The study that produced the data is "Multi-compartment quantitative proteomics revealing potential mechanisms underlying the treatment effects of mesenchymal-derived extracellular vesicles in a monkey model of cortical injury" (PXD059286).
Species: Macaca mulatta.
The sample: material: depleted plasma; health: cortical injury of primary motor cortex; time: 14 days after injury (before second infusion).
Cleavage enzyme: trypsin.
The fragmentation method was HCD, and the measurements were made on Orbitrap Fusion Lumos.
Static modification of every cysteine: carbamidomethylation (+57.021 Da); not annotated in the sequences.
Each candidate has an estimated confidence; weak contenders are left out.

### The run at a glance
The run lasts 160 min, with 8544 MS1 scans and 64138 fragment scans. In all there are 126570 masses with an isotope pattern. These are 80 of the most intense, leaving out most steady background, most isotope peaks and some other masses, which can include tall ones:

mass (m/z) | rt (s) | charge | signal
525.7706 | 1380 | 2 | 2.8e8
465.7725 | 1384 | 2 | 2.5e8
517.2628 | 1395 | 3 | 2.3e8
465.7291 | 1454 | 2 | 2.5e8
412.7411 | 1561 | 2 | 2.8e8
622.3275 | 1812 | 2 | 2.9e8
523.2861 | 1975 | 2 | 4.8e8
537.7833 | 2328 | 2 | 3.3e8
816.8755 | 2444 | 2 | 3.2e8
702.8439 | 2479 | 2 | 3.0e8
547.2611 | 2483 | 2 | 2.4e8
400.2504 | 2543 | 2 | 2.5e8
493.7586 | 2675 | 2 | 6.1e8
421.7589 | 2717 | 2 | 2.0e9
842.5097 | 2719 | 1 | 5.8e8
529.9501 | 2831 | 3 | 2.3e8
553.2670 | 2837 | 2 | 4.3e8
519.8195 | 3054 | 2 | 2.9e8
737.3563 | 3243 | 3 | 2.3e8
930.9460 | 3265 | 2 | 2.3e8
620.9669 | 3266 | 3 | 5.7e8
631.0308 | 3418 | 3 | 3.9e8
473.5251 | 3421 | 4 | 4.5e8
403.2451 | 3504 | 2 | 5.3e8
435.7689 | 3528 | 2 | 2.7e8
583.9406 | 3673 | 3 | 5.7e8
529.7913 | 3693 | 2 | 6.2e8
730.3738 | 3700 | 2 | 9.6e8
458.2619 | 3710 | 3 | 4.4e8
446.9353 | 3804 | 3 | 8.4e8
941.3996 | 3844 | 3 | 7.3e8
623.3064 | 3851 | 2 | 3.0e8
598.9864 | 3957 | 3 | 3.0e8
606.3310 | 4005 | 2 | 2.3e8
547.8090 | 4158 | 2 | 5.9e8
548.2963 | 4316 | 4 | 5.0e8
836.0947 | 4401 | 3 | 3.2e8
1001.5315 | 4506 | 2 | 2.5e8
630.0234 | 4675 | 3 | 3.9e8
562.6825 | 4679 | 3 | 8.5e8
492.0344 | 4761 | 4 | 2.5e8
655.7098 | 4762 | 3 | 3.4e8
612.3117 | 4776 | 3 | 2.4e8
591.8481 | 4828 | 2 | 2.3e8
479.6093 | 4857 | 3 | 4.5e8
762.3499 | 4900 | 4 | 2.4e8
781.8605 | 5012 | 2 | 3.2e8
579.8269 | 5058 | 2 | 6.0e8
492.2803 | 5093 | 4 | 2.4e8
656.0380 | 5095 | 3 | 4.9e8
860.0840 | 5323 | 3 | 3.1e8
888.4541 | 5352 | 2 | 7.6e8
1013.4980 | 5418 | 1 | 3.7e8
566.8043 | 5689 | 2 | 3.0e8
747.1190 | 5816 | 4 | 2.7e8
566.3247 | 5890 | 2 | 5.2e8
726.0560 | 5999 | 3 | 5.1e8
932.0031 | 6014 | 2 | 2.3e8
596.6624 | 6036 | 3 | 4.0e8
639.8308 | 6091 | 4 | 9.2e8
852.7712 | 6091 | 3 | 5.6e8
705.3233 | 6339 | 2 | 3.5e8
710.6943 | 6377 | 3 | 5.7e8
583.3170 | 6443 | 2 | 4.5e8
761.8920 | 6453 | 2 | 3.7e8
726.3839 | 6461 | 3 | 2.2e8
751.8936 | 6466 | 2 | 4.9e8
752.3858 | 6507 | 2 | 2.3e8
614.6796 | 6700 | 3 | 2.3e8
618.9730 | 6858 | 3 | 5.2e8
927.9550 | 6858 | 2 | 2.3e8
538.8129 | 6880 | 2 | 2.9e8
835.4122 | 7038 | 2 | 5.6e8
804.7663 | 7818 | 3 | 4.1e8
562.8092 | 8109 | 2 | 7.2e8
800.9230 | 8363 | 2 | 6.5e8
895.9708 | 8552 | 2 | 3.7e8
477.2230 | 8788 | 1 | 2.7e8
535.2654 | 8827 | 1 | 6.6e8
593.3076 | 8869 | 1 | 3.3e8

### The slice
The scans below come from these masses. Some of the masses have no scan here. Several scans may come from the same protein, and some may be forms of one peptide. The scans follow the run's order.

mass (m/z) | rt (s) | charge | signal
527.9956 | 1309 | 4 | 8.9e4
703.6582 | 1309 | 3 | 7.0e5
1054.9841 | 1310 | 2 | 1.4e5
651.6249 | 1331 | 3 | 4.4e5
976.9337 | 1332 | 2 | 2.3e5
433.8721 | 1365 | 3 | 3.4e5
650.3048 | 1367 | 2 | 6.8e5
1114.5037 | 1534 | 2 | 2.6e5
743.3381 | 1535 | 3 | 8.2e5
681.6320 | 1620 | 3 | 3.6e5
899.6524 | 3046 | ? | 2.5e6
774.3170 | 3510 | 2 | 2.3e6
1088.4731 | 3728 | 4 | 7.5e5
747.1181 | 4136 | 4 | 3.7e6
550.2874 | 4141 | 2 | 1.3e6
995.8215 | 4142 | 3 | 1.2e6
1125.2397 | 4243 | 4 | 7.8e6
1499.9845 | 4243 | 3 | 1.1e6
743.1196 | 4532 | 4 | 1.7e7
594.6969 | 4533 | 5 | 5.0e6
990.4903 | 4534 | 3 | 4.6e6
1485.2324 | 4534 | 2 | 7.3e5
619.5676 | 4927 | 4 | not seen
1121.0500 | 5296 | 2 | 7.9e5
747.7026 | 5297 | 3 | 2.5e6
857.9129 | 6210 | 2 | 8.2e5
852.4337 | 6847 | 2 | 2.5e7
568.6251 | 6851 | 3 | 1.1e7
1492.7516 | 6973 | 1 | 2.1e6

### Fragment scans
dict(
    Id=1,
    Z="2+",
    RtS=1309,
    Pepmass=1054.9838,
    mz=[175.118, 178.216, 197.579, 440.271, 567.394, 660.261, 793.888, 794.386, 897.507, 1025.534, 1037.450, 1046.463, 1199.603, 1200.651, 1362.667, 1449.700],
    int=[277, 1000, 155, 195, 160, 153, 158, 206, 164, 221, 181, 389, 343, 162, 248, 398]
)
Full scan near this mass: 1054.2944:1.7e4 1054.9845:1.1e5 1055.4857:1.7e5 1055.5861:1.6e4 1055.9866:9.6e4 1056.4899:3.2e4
Identified fragments:
  175.12 y1
  440.27 y3
  897.51 y7
  1025.53 y8
  1199.60 y10
  1362.67 y11
  1449.70 y12
  793.89 y13++
  660.26 b7
  1046.46 precursor-NH3++
  794.39 y13++ M+1
Putative peptide: SSSSSSHSYSSQTNEIHKR - very likely
Protein: Complement component C7 (C7, A0A1D5Q0A8)

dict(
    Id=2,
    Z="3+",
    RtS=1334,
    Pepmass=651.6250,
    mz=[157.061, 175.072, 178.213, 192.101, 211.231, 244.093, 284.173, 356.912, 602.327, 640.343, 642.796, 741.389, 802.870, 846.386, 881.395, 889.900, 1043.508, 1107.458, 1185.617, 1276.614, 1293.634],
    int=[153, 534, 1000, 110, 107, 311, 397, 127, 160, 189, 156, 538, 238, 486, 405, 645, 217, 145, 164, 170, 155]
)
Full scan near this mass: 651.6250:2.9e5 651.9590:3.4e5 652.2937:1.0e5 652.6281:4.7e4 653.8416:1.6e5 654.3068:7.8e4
Identified fragments:
  284.17 y2
  640.34 y5
  741.39 y6
  1043.51 y9
  802.87 y14++
  846.39 y15++
  889.90 y16++
  175.07 b2
  881.40 y16-NH3++
  157.06 b2-H2O
  244.09 b3-H2O
Putative peptide: SSSSSSHSYSSQTNEIHK - very likely
Protein: Complement component C7 (C7, A0A1D5Q0A8)

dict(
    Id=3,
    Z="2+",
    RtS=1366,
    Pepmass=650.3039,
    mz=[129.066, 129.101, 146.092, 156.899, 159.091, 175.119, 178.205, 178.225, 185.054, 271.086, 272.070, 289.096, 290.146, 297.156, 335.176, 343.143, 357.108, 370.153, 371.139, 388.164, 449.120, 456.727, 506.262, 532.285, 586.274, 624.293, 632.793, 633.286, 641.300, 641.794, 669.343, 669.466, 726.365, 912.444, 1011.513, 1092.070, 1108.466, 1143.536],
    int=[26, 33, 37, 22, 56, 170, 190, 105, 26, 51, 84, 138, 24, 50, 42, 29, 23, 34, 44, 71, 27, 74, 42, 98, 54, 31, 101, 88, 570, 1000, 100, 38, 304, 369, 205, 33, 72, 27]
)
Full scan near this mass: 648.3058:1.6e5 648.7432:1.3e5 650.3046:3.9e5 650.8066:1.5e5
Identified fragments:
  175.12 y1
  290.15 y2
  532.29 y4
  669.34 y5
  335.18 y5++
  726.37 y6
  912.44 y7
  456.73 y7++
  1011.51 y8
  506.26 y8++
  586.27 y9++
  289.10 b2
  388.16 b3
  271.09 b2-H2O
  272.07 b2-NH3
  370.15 b3-H2O
  371.14 b3-NH3
  1108.47 b9-NH3
  641.30 precursor-H2O++
  641.79 precursor-NH3++
  159.09 imm W
Putative peptide: QCVWGHNKDR - near certain
Protein: Peptidase inhibitor 16 (PI16, F6RSK7)

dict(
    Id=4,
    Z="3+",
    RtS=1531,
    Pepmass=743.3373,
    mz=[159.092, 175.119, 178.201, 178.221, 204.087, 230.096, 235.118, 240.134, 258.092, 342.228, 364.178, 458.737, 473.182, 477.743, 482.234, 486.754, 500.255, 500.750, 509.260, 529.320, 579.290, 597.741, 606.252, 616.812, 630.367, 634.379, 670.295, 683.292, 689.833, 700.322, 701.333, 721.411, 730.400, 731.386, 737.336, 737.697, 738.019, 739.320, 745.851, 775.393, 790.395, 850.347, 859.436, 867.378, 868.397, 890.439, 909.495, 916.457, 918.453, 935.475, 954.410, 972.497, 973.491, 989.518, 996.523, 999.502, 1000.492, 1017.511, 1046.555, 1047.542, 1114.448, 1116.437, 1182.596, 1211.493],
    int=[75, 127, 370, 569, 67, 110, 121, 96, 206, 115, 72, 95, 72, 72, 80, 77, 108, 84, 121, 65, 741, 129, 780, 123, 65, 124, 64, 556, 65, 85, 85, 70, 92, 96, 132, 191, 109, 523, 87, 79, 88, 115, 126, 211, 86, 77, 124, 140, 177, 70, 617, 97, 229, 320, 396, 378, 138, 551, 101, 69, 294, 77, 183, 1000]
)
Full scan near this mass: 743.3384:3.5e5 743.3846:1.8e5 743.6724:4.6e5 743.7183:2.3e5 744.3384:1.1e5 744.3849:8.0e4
Identified fragments:
  175.12 y1
  482.23 y4
  579.29 y5
  739.32 y6
  867.38 y7
  954.41 y8
  1114.45 y9
  1211.49 y10
  606.25 y10++
  342.23 b3
  730.40 b6
  859.44 b7
  916.46 b8
  458.74 b8++
  1017.51 b9
  509.26 b9++
  850.35 y7-NH3
  597.74 y10-NH3++
  999.50 b9-H2O
  1000.49 b9-NH3
  500.26 b9-H2O++
  500.75 b9-NH3++
  989.52 a9
  737.34 precursor-H2O+++
  230.10 internal-PC-CO
  258.09 internal-PC
  473.18 internal-PCSQ
Putative peptide: GKRPYQEGTPCSQCPSGYR - near certain
Protein: Peptidase inhibitor 16 (PI16, F6RSK7)

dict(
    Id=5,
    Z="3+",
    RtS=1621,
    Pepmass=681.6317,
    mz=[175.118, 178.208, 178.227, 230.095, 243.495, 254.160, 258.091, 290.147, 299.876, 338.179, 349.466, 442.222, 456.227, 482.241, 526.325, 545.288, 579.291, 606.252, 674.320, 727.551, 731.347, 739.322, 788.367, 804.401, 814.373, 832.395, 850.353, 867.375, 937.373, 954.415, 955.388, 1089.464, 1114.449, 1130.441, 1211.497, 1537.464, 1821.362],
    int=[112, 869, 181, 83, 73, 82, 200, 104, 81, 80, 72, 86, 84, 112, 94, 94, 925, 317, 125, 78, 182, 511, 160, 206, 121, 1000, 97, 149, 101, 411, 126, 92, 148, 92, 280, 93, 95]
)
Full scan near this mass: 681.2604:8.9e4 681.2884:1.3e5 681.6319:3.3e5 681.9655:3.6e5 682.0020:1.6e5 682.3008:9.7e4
Relative to scan 4, the neutral mass is about 185.12 Da lighter. The peaks in common include that scan's y4, y5, y6, y7, y8, y9, y10 and y10++. Moved by the same mass: scan 4's b6 to 545.29 (b4 here), b7 to 674.32 (b5 here), b8 to 731.35 (b6 here), b9 to 832.40 (b7 here).
Identified fragments:
  175.12 y1
  338.18 y2
  482.24 y4
  579.29 y5
  290.15 y5++
  739.32 y6
  867.38 y7
  954.42 y8
  1114.45 y9
  1211.50 y10
  606.25 y10++
  254.16 b2
  545.29 b4
  674.32 b5
  731.35 b6
  832.40 b7
  1089.46 b9
  850.35 y7-NH3
  937.37 y8-NH3
  814.37 b7-H2O
  456.23 b8-H2O++
  804.40 a7
  230.10 internal-PC-CO
  258.09 internal-PC
Putative peptide: RPYQEGTPCSQCPSGYR - near certain
Protein: Peptidase inhibitor 16 (PI16, F6RSK7)

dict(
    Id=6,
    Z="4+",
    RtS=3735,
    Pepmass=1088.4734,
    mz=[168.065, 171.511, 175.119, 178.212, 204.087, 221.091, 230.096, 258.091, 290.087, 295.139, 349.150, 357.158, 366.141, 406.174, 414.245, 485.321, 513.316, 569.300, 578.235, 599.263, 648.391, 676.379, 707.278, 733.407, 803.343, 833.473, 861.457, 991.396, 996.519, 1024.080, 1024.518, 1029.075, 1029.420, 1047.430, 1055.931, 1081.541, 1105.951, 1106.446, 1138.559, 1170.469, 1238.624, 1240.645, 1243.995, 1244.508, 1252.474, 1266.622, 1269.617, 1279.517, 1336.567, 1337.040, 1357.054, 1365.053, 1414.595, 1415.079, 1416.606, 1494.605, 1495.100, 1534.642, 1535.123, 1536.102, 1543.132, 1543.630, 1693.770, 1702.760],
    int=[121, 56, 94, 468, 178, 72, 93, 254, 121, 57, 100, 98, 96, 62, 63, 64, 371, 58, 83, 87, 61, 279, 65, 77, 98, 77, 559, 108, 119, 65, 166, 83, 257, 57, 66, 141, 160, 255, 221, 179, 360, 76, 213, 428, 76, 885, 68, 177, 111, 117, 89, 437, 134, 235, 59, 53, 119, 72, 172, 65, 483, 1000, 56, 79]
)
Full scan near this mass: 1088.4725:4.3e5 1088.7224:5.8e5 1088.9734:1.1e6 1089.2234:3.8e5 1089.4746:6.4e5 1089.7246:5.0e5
Identified fragments:
  175.12 y1
  578.24 y5
  707.28 y6
  803.34 y14++
  991.40 y17++
  1105.95 y19++
  1170.47 y20++
  1244.00 y21++
  1279.52 y22++
  1365.05 y24++
  1414.60 y25++
  1494.61 y26++
  1543.13 y27++
  1029.08 y27+++
  414.25 b4
  513.32 b5
  676.38 b6
  733.41 b7
  861.46 b8
  1024.52 b9
  1081.54 b10
  1138.56 b11
  1266.62 b12
  485.32 a5
  1238.62 a12
  221.09 internal-YG
  230.10 internal-PC-CO
  258.09 internal-PC
  349.15 internal-YGQ
  357.16 internal-PCV
  406.17 internal-GQYG
  599.26 internal-PCVGNA
  1106.45 y19++ M+1
  1495.10 y26++ M+1
  1543.63 y27++ M+1
Putative peptide: RSVAVYGQYGGQPCVGNAFETQSCEPTRGCPTEEGCGER - near certain
Protein: Complement component C7 (C7, A0A1D5Q0A8)

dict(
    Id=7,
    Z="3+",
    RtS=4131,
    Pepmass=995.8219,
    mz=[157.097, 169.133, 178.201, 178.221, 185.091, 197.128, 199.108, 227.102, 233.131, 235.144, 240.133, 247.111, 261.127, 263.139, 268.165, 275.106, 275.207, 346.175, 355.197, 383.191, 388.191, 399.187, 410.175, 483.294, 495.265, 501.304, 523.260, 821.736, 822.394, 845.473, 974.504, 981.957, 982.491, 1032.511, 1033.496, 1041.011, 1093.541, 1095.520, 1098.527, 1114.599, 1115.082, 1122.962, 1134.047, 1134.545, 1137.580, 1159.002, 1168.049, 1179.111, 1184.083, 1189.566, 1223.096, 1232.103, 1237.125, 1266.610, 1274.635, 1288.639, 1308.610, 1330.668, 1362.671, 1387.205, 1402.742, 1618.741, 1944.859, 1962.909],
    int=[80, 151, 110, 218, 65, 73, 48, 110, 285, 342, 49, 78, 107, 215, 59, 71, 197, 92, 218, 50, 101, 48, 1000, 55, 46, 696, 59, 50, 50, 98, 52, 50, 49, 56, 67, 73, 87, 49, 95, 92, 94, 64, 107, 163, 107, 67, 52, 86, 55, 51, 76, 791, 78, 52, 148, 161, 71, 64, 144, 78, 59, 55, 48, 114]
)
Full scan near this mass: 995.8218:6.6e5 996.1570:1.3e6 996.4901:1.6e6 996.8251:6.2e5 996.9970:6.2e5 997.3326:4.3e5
Identified fragments:
  275.21 y2
  501.30 y4
  845.47 y8
  974.50 y9
  1137.58 y10
  1274.64 y11
  1402.74 y12
  1041.01 y17++
  1098.53 y18++
  1134.05 y19++
  1232.10 y21++
  1288.64 y22++
  263.14 b2
  410.18 b3
  523.26 b4
  1033.50 b9
  483.29 y4-H2O
  1032.51 y17-NH3++
  1223.10 y21-H2O++
  346.18 b3-CH4SO
  235.14 a2
  495.27 a4
  169.13 internal-PV-CO
  197.13 internal-PV
  199.11 internal-PE-CO
  227.10 internal-PE
  233.13 internal-M[+15.9949]L-CO
  247.11 internal-VM[+15.9949]
  261.13 internal-M[+15.9949]L
  268.17 internal-PVA
  355.20 internal-PEK
  383.19 internal-PVAD
  1134.55 y19++ M+1
Putative peptide: YVM[+15.9949]LPVADQYNCIKHYEGSTVPEKK - near certain
Protein: Haptoglobin (HP, H9Z8D4)

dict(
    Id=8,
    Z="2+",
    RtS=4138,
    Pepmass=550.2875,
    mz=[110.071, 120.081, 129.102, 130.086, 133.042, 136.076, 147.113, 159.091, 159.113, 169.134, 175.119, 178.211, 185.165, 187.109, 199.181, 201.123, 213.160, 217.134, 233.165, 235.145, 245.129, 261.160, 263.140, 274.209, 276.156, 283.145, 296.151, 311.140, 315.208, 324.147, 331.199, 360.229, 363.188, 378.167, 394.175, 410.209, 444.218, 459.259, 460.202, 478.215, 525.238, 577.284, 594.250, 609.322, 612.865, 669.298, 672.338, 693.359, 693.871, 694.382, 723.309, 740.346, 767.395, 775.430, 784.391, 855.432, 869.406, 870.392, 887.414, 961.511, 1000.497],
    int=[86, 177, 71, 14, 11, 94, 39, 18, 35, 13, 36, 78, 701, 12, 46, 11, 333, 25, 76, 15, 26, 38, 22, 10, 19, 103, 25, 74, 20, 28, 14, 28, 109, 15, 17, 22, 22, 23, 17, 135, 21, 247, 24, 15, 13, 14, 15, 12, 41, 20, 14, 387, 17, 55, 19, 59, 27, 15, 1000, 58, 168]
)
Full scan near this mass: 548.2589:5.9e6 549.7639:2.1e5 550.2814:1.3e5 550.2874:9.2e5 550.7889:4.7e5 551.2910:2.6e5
Identified fragments:
  147.11 y1
  276.16 y2
  363.19 y3
  478.22 y4
  577.28 y5
  740.35 y6
  887.41 y7
  1000.50 y8
  213.16 b2
  360.23 b3
  129.10 y1-H2O
  130.09 y1-NH3
  460.20 y4-H2O
  869.41 y7-H2O
  870.39 y7-NH3
  185.17 a2
  233.17 internal-LF-CO
  235.15 internal-YV-CO
  261.16 internal-LF
  263.14 internal-YV
  283.15 internal-FY-CO
  311.14 internal-FY
  378.17 internal-YVD
  410.21 internal-FYV
  525.24 internal-FYVD
  120.08 imm F
  136.08 imm Y
Putative peptide: VLFYVDSEK - near certain
Protein: Complement component C7 (C7, A0A1D5Q0A8)

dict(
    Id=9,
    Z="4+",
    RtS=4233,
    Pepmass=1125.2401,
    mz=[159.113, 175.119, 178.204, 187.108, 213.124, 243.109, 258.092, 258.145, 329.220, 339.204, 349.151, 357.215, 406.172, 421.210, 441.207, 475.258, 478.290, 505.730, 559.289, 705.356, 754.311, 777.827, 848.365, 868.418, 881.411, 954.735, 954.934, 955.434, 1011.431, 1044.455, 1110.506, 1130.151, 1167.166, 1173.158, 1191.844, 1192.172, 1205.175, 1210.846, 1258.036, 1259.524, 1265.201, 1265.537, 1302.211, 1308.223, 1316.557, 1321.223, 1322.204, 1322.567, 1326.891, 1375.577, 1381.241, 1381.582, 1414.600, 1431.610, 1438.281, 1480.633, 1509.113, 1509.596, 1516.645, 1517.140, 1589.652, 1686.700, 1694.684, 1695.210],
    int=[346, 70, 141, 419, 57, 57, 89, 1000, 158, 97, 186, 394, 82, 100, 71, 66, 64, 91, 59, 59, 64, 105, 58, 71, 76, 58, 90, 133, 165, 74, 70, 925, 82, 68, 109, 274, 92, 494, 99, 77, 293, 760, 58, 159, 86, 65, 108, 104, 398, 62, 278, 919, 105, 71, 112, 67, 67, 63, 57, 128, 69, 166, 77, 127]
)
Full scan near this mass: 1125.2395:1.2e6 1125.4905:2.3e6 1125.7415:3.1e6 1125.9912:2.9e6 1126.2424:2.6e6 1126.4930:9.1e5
Identified fragments:
  175.12 y1
  478.29 y3
  881.41 y7
  441.21 y7++
  505.73 y8++
  777.83 y13++
  954.93 y16++
  1516.65 y26++
  1011.43 y26+++
  1044.46 y27+++
  1130.15 y29+++
  1191.84 y31+++
  1210.85 y32+++
  1265.20 y33+++
  1326.89 y35+++
  1381.24 y36+++
  187.11 b2
  258.15 b3
  357.22 b4
  705.36 b7
  868.42 b8
  339.20 b4-H2O
  559.29 b6-H2O
  159.11 a2
  329.22 a4
  243.11 internal-GGQ
  258.09 internal-PC
  349.15 internal-YGQ
  406.17 internal-GQYG
  955.43 y16++ M+1
  1192.17 y31+++ M+1
  1265.54 y33+++ M+1
  1381.58 y36+++ M+1
  1517.14 y26++ M+1
Putative peptide: SVAVYGQYGGQPCVGNAFETQSCEPTRGCPTEEGCGERFR - very likely
Protein: Complement component C7 (C7, A0A1D5Q0A8)

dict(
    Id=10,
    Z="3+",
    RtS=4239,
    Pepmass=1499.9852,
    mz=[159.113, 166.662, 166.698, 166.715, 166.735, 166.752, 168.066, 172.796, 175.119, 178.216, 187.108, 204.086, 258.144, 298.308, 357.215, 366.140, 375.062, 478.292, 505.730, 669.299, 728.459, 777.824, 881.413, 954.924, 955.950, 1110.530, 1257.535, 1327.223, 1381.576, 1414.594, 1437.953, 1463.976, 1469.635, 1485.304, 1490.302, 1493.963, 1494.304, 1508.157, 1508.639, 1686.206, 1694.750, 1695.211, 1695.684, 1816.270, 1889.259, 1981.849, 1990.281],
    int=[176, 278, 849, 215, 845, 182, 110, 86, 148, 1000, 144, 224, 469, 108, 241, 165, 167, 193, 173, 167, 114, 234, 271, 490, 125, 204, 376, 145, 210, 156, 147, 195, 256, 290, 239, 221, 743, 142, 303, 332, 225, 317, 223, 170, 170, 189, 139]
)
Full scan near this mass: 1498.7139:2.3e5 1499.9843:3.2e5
The same neutral mass as scan 9, in a different charge state and at about the same time. Shared peaks include that scan's b3, b4, y1, y3, y7, y8++, y13++ and y16++.
Identified fragments:
  175.12 y1
  478.29 y3
  881.41 y7
  505.73 y8++
  669.30 y11++
  777.82 y13++
  954.92 y16++
  1257.54 y21++
  1437.95 y38+++
  187.11 b2
  258.14 b3
  357.22 b4
  1110.53 b11
  1686.21 y29-NH3++
  159.11 a2
  1493.96 precursor-H2O+++
  1494.30 precursor-NH3+++
Putative peptide: SVAVYGQYGGQPCVGNAFETQSCEPTRGCPTEEGCGERFR - very likely
Protein: Complement component C7 (C7, A0A1D5Q0A8)

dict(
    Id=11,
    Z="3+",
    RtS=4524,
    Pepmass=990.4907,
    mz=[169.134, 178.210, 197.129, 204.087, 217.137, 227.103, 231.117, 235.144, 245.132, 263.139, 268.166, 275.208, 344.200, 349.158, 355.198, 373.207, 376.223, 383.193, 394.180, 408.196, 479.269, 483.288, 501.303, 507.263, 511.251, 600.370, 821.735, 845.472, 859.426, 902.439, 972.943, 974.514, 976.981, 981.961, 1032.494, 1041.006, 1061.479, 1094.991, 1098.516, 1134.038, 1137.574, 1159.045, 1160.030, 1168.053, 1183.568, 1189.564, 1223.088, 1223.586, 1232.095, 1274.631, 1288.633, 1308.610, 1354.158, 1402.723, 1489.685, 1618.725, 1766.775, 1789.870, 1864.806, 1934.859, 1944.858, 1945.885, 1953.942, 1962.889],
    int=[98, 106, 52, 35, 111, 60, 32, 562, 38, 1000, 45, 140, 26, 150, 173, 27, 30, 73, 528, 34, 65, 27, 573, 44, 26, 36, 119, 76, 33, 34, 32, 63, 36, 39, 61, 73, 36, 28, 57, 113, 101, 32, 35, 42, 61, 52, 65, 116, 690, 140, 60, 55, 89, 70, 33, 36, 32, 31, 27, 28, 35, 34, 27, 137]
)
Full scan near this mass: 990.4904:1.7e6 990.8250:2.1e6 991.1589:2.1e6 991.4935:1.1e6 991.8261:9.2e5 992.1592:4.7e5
Relative to scan 7, this peptide measures about 15.99 Da lighter. The peaks in common include that scan's y10, y11, y12, y17++, y18++, y19++, y21++ and y22++. Shifted by that mass: scan 7's b3 to 394.18, b4 to 507.26.
Identified fragments:
  275.21 y2
  501.30 y4
  600.37 y5
  845.47 y8
  974.51 y9
  1137.57 y10
  1274.63 y11
  1402.72 y12
  1789.87 y15
  976.98 y16++
  1041.01 y17++
  1098.52 y18++
  1134.04 y19++
  1183.57 y20++
  1232.10 y21++
  1288.63 y22++
  859.43 y22+++
  1354.16 y23++
  263.14 b2
  394.18 b3
  507.26 b4
  483.29 y4-H2O
  1032.49 y17-NH3++
  1223.09 y21-H2O++
  1223.59 y21-NH3++
  245.13 b2-H2O
  235.14 a2
  479.27 a4
  169.13 internal-PV-CO
  197.13 internal-PV
  227.10 internal-PE
  231.12 internal-VM
  268.17 internal-PVA
  344.20 internal-VML
  355.20 internal-PEK
  383.19 internal-PVAD
  511.25 internal-PVADQ
Putative peptide: YVMLPVADQYNCIKHYEGSTVPEKK - near certain
Protein: Haptoglobin (HP, H9Z8D4)

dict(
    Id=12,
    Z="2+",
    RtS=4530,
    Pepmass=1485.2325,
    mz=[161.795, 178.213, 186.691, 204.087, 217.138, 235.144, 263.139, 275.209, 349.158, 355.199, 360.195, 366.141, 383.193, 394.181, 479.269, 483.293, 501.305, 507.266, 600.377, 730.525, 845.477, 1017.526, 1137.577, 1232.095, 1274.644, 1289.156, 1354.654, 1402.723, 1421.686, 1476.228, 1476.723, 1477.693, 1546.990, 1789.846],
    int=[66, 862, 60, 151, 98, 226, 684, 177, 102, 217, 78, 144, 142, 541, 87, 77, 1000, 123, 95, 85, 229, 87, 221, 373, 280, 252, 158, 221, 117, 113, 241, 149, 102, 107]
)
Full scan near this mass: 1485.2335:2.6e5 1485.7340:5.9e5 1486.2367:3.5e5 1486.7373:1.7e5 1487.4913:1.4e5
Same neutral mass as scan 11, at another charge and at about the same time. Recurring here: scan 11's y2, y4, y5, y8, y10, y11, y12 and y21++.
Identified fragments:
  275.21 y2
  501.31 y4
  600.38 y5
  845.48 y8
  1137.58 y10
  1274.64 y11
  1402.72 y12
  1232.10 y21++
  263.14 b2
  394.18 b3
  507.27 b4
  483.29 y4-H2O
  235.14 a2
  479.27 a4
  1476.23 precursor-H2O++
  1476.72 precursor-NH3++
  355.20 internal-PEK
  383.19 internal-PVAD
Putative peptide: YVMLPVADQYNCIKHYEGSTVPEKK - very likely
Protein: Haptoglobin (HP, H9Z8D4)

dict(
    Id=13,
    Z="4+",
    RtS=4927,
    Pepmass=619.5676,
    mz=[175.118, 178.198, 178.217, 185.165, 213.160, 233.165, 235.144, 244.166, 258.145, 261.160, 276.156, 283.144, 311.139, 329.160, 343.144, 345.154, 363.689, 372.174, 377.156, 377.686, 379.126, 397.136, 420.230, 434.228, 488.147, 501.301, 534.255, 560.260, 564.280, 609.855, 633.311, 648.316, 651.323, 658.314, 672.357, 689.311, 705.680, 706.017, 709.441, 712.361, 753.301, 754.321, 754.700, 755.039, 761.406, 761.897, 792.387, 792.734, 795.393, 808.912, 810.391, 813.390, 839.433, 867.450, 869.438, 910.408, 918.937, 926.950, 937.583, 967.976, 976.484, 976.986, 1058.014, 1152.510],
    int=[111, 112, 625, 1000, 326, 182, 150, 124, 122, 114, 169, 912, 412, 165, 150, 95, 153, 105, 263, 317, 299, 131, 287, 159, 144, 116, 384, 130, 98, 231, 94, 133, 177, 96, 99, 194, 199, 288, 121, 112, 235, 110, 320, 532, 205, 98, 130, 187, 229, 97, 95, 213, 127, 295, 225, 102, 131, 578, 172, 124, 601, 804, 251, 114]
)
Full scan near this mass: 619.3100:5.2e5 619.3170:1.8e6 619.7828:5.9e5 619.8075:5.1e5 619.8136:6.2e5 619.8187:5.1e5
Identified fragments:
  276.16 y2
  648.32 y6
  795.39 y7
  910.41 y8
  1152.51 y10
  761.41 y13++
  869.44 y15++
  926.95 y16++
  976.48 y17++
  651.32 y17+++
  1058.01 y18++
  705.68 y18+++
  754.70 y19+++
  792.39 y20+++
  213.16 b2
  258.15 y2-H2O
  967.98 y17-NH3++
  976.99 b17-H2O++
  185.17 a2
  706.02 y18+++ M+1
  755.04 y19+++ M+1
Putative peptide: VLFYVDSEKLKQNDFGSVEEK as its M+1 isotope - near certain
Protein: Complement component C7 (C7, A0A1D5Q0A8)

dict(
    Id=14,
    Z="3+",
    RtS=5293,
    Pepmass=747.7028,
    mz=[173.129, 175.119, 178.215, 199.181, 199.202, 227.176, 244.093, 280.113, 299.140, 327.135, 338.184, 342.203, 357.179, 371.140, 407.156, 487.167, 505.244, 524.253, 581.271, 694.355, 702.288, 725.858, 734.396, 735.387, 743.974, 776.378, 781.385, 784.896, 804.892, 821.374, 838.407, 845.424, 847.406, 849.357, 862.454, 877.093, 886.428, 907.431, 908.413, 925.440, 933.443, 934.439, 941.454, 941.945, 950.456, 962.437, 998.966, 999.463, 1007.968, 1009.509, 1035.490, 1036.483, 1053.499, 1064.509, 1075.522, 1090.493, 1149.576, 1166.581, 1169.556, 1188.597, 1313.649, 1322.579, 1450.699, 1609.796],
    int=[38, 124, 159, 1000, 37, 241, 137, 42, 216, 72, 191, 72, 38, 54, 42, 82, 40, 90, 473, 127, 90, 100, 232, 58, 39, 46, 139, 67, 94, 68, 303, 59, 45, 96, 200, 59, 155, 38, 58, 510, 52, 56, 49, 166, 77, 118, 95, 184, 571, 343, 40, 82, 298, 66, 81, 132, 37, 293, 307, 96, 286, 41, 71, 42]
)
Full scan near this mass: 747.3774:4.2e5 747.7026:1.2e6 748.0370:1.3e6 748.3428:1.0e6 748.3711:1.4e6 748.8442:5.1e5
Identified fragments:
  175.12 y1
  338.18 y2
  581.27 y5
  694.36 y6
  781.39 y7
  838.41 y8
  925.44 y9
  1053.50 y10
  1166.58 y11
  1313.65 y12
  1450.70 y13
  725.86 y13++
  776.38 y14++
  804.89 y15++
  886.43 y16++
  950.46 y17++
  1007.97 y18++
  1064.51 y19++
  227.18 b2
  342.20 b3
  1075.52 b9
  1188.60 b10
  821.37 y8-NH3
  907.43 y9-H2O
  908.41 y9-NH3
  1035.49 y10-H2O
  941.45 y17-H2O++
  941.95 y17-NH3++
  998.97 y18-H2O++
  999.46 y18-NH3++
  199.18 a2
  244.09 internal-DQ
  357.18 internal-IDQ
  407.16 internal-DQY
Putative peptide: LIDQYGTHFLQSGSLGGEYR - near certain
Protein: Complement component C7 (C7, A0A1D5Q0A8)

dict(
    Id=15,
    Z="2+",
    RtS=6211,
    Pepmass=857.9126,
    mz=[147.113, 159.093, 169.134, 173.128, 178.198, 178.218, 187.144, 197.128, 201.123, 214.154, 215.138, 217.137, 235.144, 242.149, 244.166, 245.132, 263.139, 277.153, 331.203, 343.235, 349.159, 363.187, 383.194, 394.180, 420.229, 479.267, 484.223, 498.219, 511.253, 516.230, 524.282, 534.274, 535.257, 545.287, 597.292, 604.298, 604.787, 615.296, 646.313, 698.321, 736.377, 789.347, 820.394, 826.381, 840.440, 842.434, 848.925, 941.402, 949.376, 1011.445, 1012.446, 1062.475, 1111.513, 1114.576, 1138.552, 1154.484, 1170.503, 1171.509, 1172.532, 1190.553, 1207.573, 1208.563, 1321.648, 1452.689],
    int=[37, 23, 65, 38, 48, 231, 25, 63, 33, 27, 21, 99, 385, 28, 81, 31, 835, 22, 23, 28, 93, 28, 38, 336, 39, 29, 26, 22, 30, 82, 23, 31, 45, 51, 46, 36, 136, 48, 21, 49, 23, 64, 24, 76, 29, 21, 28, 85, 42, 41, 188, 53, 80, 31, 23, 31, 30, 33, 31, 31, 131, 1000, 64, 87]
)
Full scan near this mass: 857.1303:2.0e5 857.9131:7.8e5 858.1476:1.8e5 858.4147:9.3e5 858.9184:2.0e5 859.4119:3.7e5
Relative to scan 11, this peptide measures about 1254.64 Da lighter. Recurring here: scan 11's b2 and b3. Moved by the same mass, divided by the ion's charge: scan 11's y21++ to 604.79 (y10++ here).
Identified fragments:
  147.11 y1
  420.23 y3
  535.26 y4
  698.32 y5
  826.38 y6
  941.40 y7
  1012.45 y8
  1111.51 y9
  1208.56 y10
  604.79 y10++
  1321.65 y11
  1452.69 y12
  263.14 b2
  394.18 b3
  1190.55 y10-H2O
  245.13 b2-H2O
  235.14 a2
  169.13 internal-PV-CO
  197.13 internal-PV
  383.19 internal-PVAD
  511.25 internal-PVADQ
Putative peptide: YVMLPVADQYN[+0.9840]CIK - near certain
Protein: Haptoglobin (HP, H9Z8D4)

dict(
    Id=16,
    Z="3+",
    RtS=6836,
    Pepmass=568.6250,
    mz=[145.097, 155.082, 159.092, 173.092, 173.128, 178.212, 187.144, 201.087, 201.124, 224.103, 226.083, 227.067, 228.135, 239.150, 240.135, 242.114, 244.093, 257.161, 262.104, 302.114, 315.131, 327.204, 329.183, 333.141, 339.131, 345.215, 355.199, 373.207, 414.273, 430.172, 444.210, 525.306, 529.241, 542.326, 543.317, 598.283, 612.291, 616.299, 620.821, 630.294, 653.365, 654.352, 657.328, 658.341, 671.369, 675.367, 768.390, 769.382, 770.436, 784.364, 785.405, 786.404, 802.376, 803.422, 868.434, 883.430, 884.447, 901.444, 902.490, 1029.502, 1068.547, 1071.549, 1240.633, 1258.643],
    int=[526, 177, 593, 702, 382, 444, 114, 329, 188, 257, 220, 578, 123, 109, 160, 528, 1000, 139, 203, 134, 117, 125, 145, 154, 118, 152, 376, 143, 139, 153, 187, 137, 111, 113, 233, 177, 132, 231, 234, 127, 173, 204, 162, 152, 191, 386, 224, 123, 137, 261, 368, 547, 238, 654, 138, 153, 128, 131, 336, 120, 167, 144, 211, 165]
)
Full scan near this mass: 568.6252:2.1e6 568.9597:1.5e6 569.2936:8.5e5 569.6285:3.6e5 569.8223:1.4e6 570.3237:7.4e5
Identified fragments:
  262.10 y2
  333.14 y3
  675.37 y6
  803.42 y7
  902.49 y8
  173.09 b2
  373.21 b4
  616.30 b6
  802.38 b7
  901.44 b8
  1029.50 b9
  1258.64 b11
  786.40 b14++
  244.09 y2-H2O
  315.13 y3-H2O
  658.34 y6-NH3
  329.18 y6-H2O++
  785.41 y7-H2O
  1071.55 y9-NH3
  657.33 y11-H2O++
  155.08 b2-H2O
  242.11 b3-H2O
  355.20 b4-H2O
  598.28 b6-H2O
  784.36 b7-H2O
  883.43 b8-H2O
  1240.63 b11-H2O
  620.82 b11-H2O++
  145.10 a2
  345.22 a4
  173.13 internal-SI-CO
  201.09 internal-AE
  201.12 internal-SI
  228.14 internal-VQ
  257.16 internal-QK
  302.11 internal-DW
  414.27 internal-KTIA
  430.17 internal-QDW
  444.21 internal-SIQD
  529.24 internal-QDWV
  159.09 imm W
Putative peptide: ATSIQDWVQKTIAEN - near certain
Protein: Haptoglobin (HP, H9Z8D4)

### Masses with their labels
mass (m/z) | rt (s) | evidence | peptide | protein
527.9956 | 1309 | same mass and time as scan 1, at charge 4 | SSSSSSHSYSSQTNEIHKR | Complement component C7 (A0A1D5Q0A8)
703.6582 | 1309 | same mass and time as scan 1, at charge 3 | SSSSSSHSYSSQTNEIHKR | Complement component C7 (A0A1D5Q0A8)
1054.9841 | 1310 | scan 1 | SSSSSSHSYSSQTNEIHKR | Complement component C7 (A0A1D5Q0A8)
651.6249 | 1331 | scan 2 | SSSSSSHSYSSQTNEIHK | Complement component C7 (A0A1D5Q0A8)
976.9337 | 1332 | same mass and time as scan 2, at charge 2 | SSSSSSHSYSSQTNEIHK | Complement component C7 (A0A1D5Q0A8)
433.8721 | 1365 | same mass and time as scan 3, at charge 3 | QCVWGHNKDR | PI16
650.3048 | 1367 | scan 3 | QCVWGHNKDR | PI16
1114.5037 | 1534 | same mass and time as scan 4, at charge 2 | GKRPYQEGTPCSQCPSGYR | PI16
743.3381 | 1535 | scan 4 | GKRPYQEGTPCSQCPSGYR | PI16
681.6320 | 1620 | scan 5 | RPYQEGTPCSQCPSGYR | PI16
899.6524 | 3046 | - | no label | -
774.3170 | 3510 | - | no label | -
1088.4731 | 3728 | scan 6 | RSVAVYGQYGGQPCVGNAFETQSCEPTRGCPTEEGCGER | Complement component C7 (A0A1D5Q0A8)
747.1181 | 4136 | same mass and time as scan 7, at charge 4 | YVM[+15.9949]LPVADQYNCIKHYEGSTVPEKK | Haptoglobin (H9Z8D4)
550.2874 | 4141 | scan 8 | VLFYVDSEK | Complement component C7 (A0A1D5Q0A8)
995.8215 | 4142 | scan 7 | YVM[+15.9949]LPVADQYNCIKHYEGSTVPEKK | Haptoglobin (H9Z8D4)
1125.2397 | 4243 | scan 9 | SVAVYGQYGGQPCVGNAFETQSCEPTRGCPTEEGCGERFR | Complement component C7 (A0A1D5Q0A8)
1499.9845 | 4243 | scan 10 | SVAVYGQYGGQPCVGNAFETQSCEPTRGCPTEEGCGERFR | Complement component C7 (A0A1D5Q0A8)
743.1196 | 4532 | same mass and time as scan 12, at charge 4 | YVMLPVADQYNCIKHYEGSTVPEKK | Haptoglobin (H9Z8D4)
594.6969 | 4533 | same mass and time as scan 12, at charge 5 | YVMLPVADQYNCIKHYEGSTVPEKK | Haptoglobin (H9Z8D4)
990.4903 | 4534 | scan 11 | YVMLPVADQYNCIKHYEGSTVPEKK | Haptoglobin (H9Z8D4)
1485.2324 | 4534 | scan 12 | YVMLPVADQYNCIKHYEGSTVPEKK | Haptoglobin (H9Z8D4)
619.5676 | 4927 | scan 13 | VLFYVDSEKLKQNDFGSVEEK as its M+1 isotope | Complement component C7 (A0A1D5Q0A8)
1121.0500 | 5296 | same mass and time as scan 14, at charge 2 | LIDQYGTHFLQSGSLGGEYR | Complement component C7 (A0A1D5Q0A8)
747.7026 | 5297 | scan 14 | LIDQYGTHFLQSGSLGGEYR | Complement component C7 (A0A1D5Q0A8)
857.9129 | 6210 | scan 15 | YVMLPVADQYN[+0.9840]CIK | Haptoglobin (H9Z8D4)
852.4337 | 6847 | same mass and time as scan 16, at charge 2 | ATSIQDWVQKTIAEN | Haptoglobin (H9Z8D4)
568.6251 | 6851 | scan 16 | ATSIQDWVQKTIAEN | Haptoglobin (H9Z8D4)
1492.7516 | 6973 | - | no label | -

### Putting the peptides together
- Scans 1, 2, 6, 8, 9, 10, 13 and 14: 7 peptides of Complement component C7 (C7, A0A1D5Q0A8). These scans cover residues 62-102, 239-257 and 307-347 of its 855 residues.
- Scans 3, 4 and 5: 3 peptides of Peptidase inhibitor 16 (PI16, F6RSK7). These scans cover residues 73-82 and 173-191 of its 468 residues.
- Scans 7, 11, 12, 15 and 16: 3 peptides of Haptoglobin (HP, H9Z8D4). These scans cover residues 239-263 and 333-347 of its 347 residues.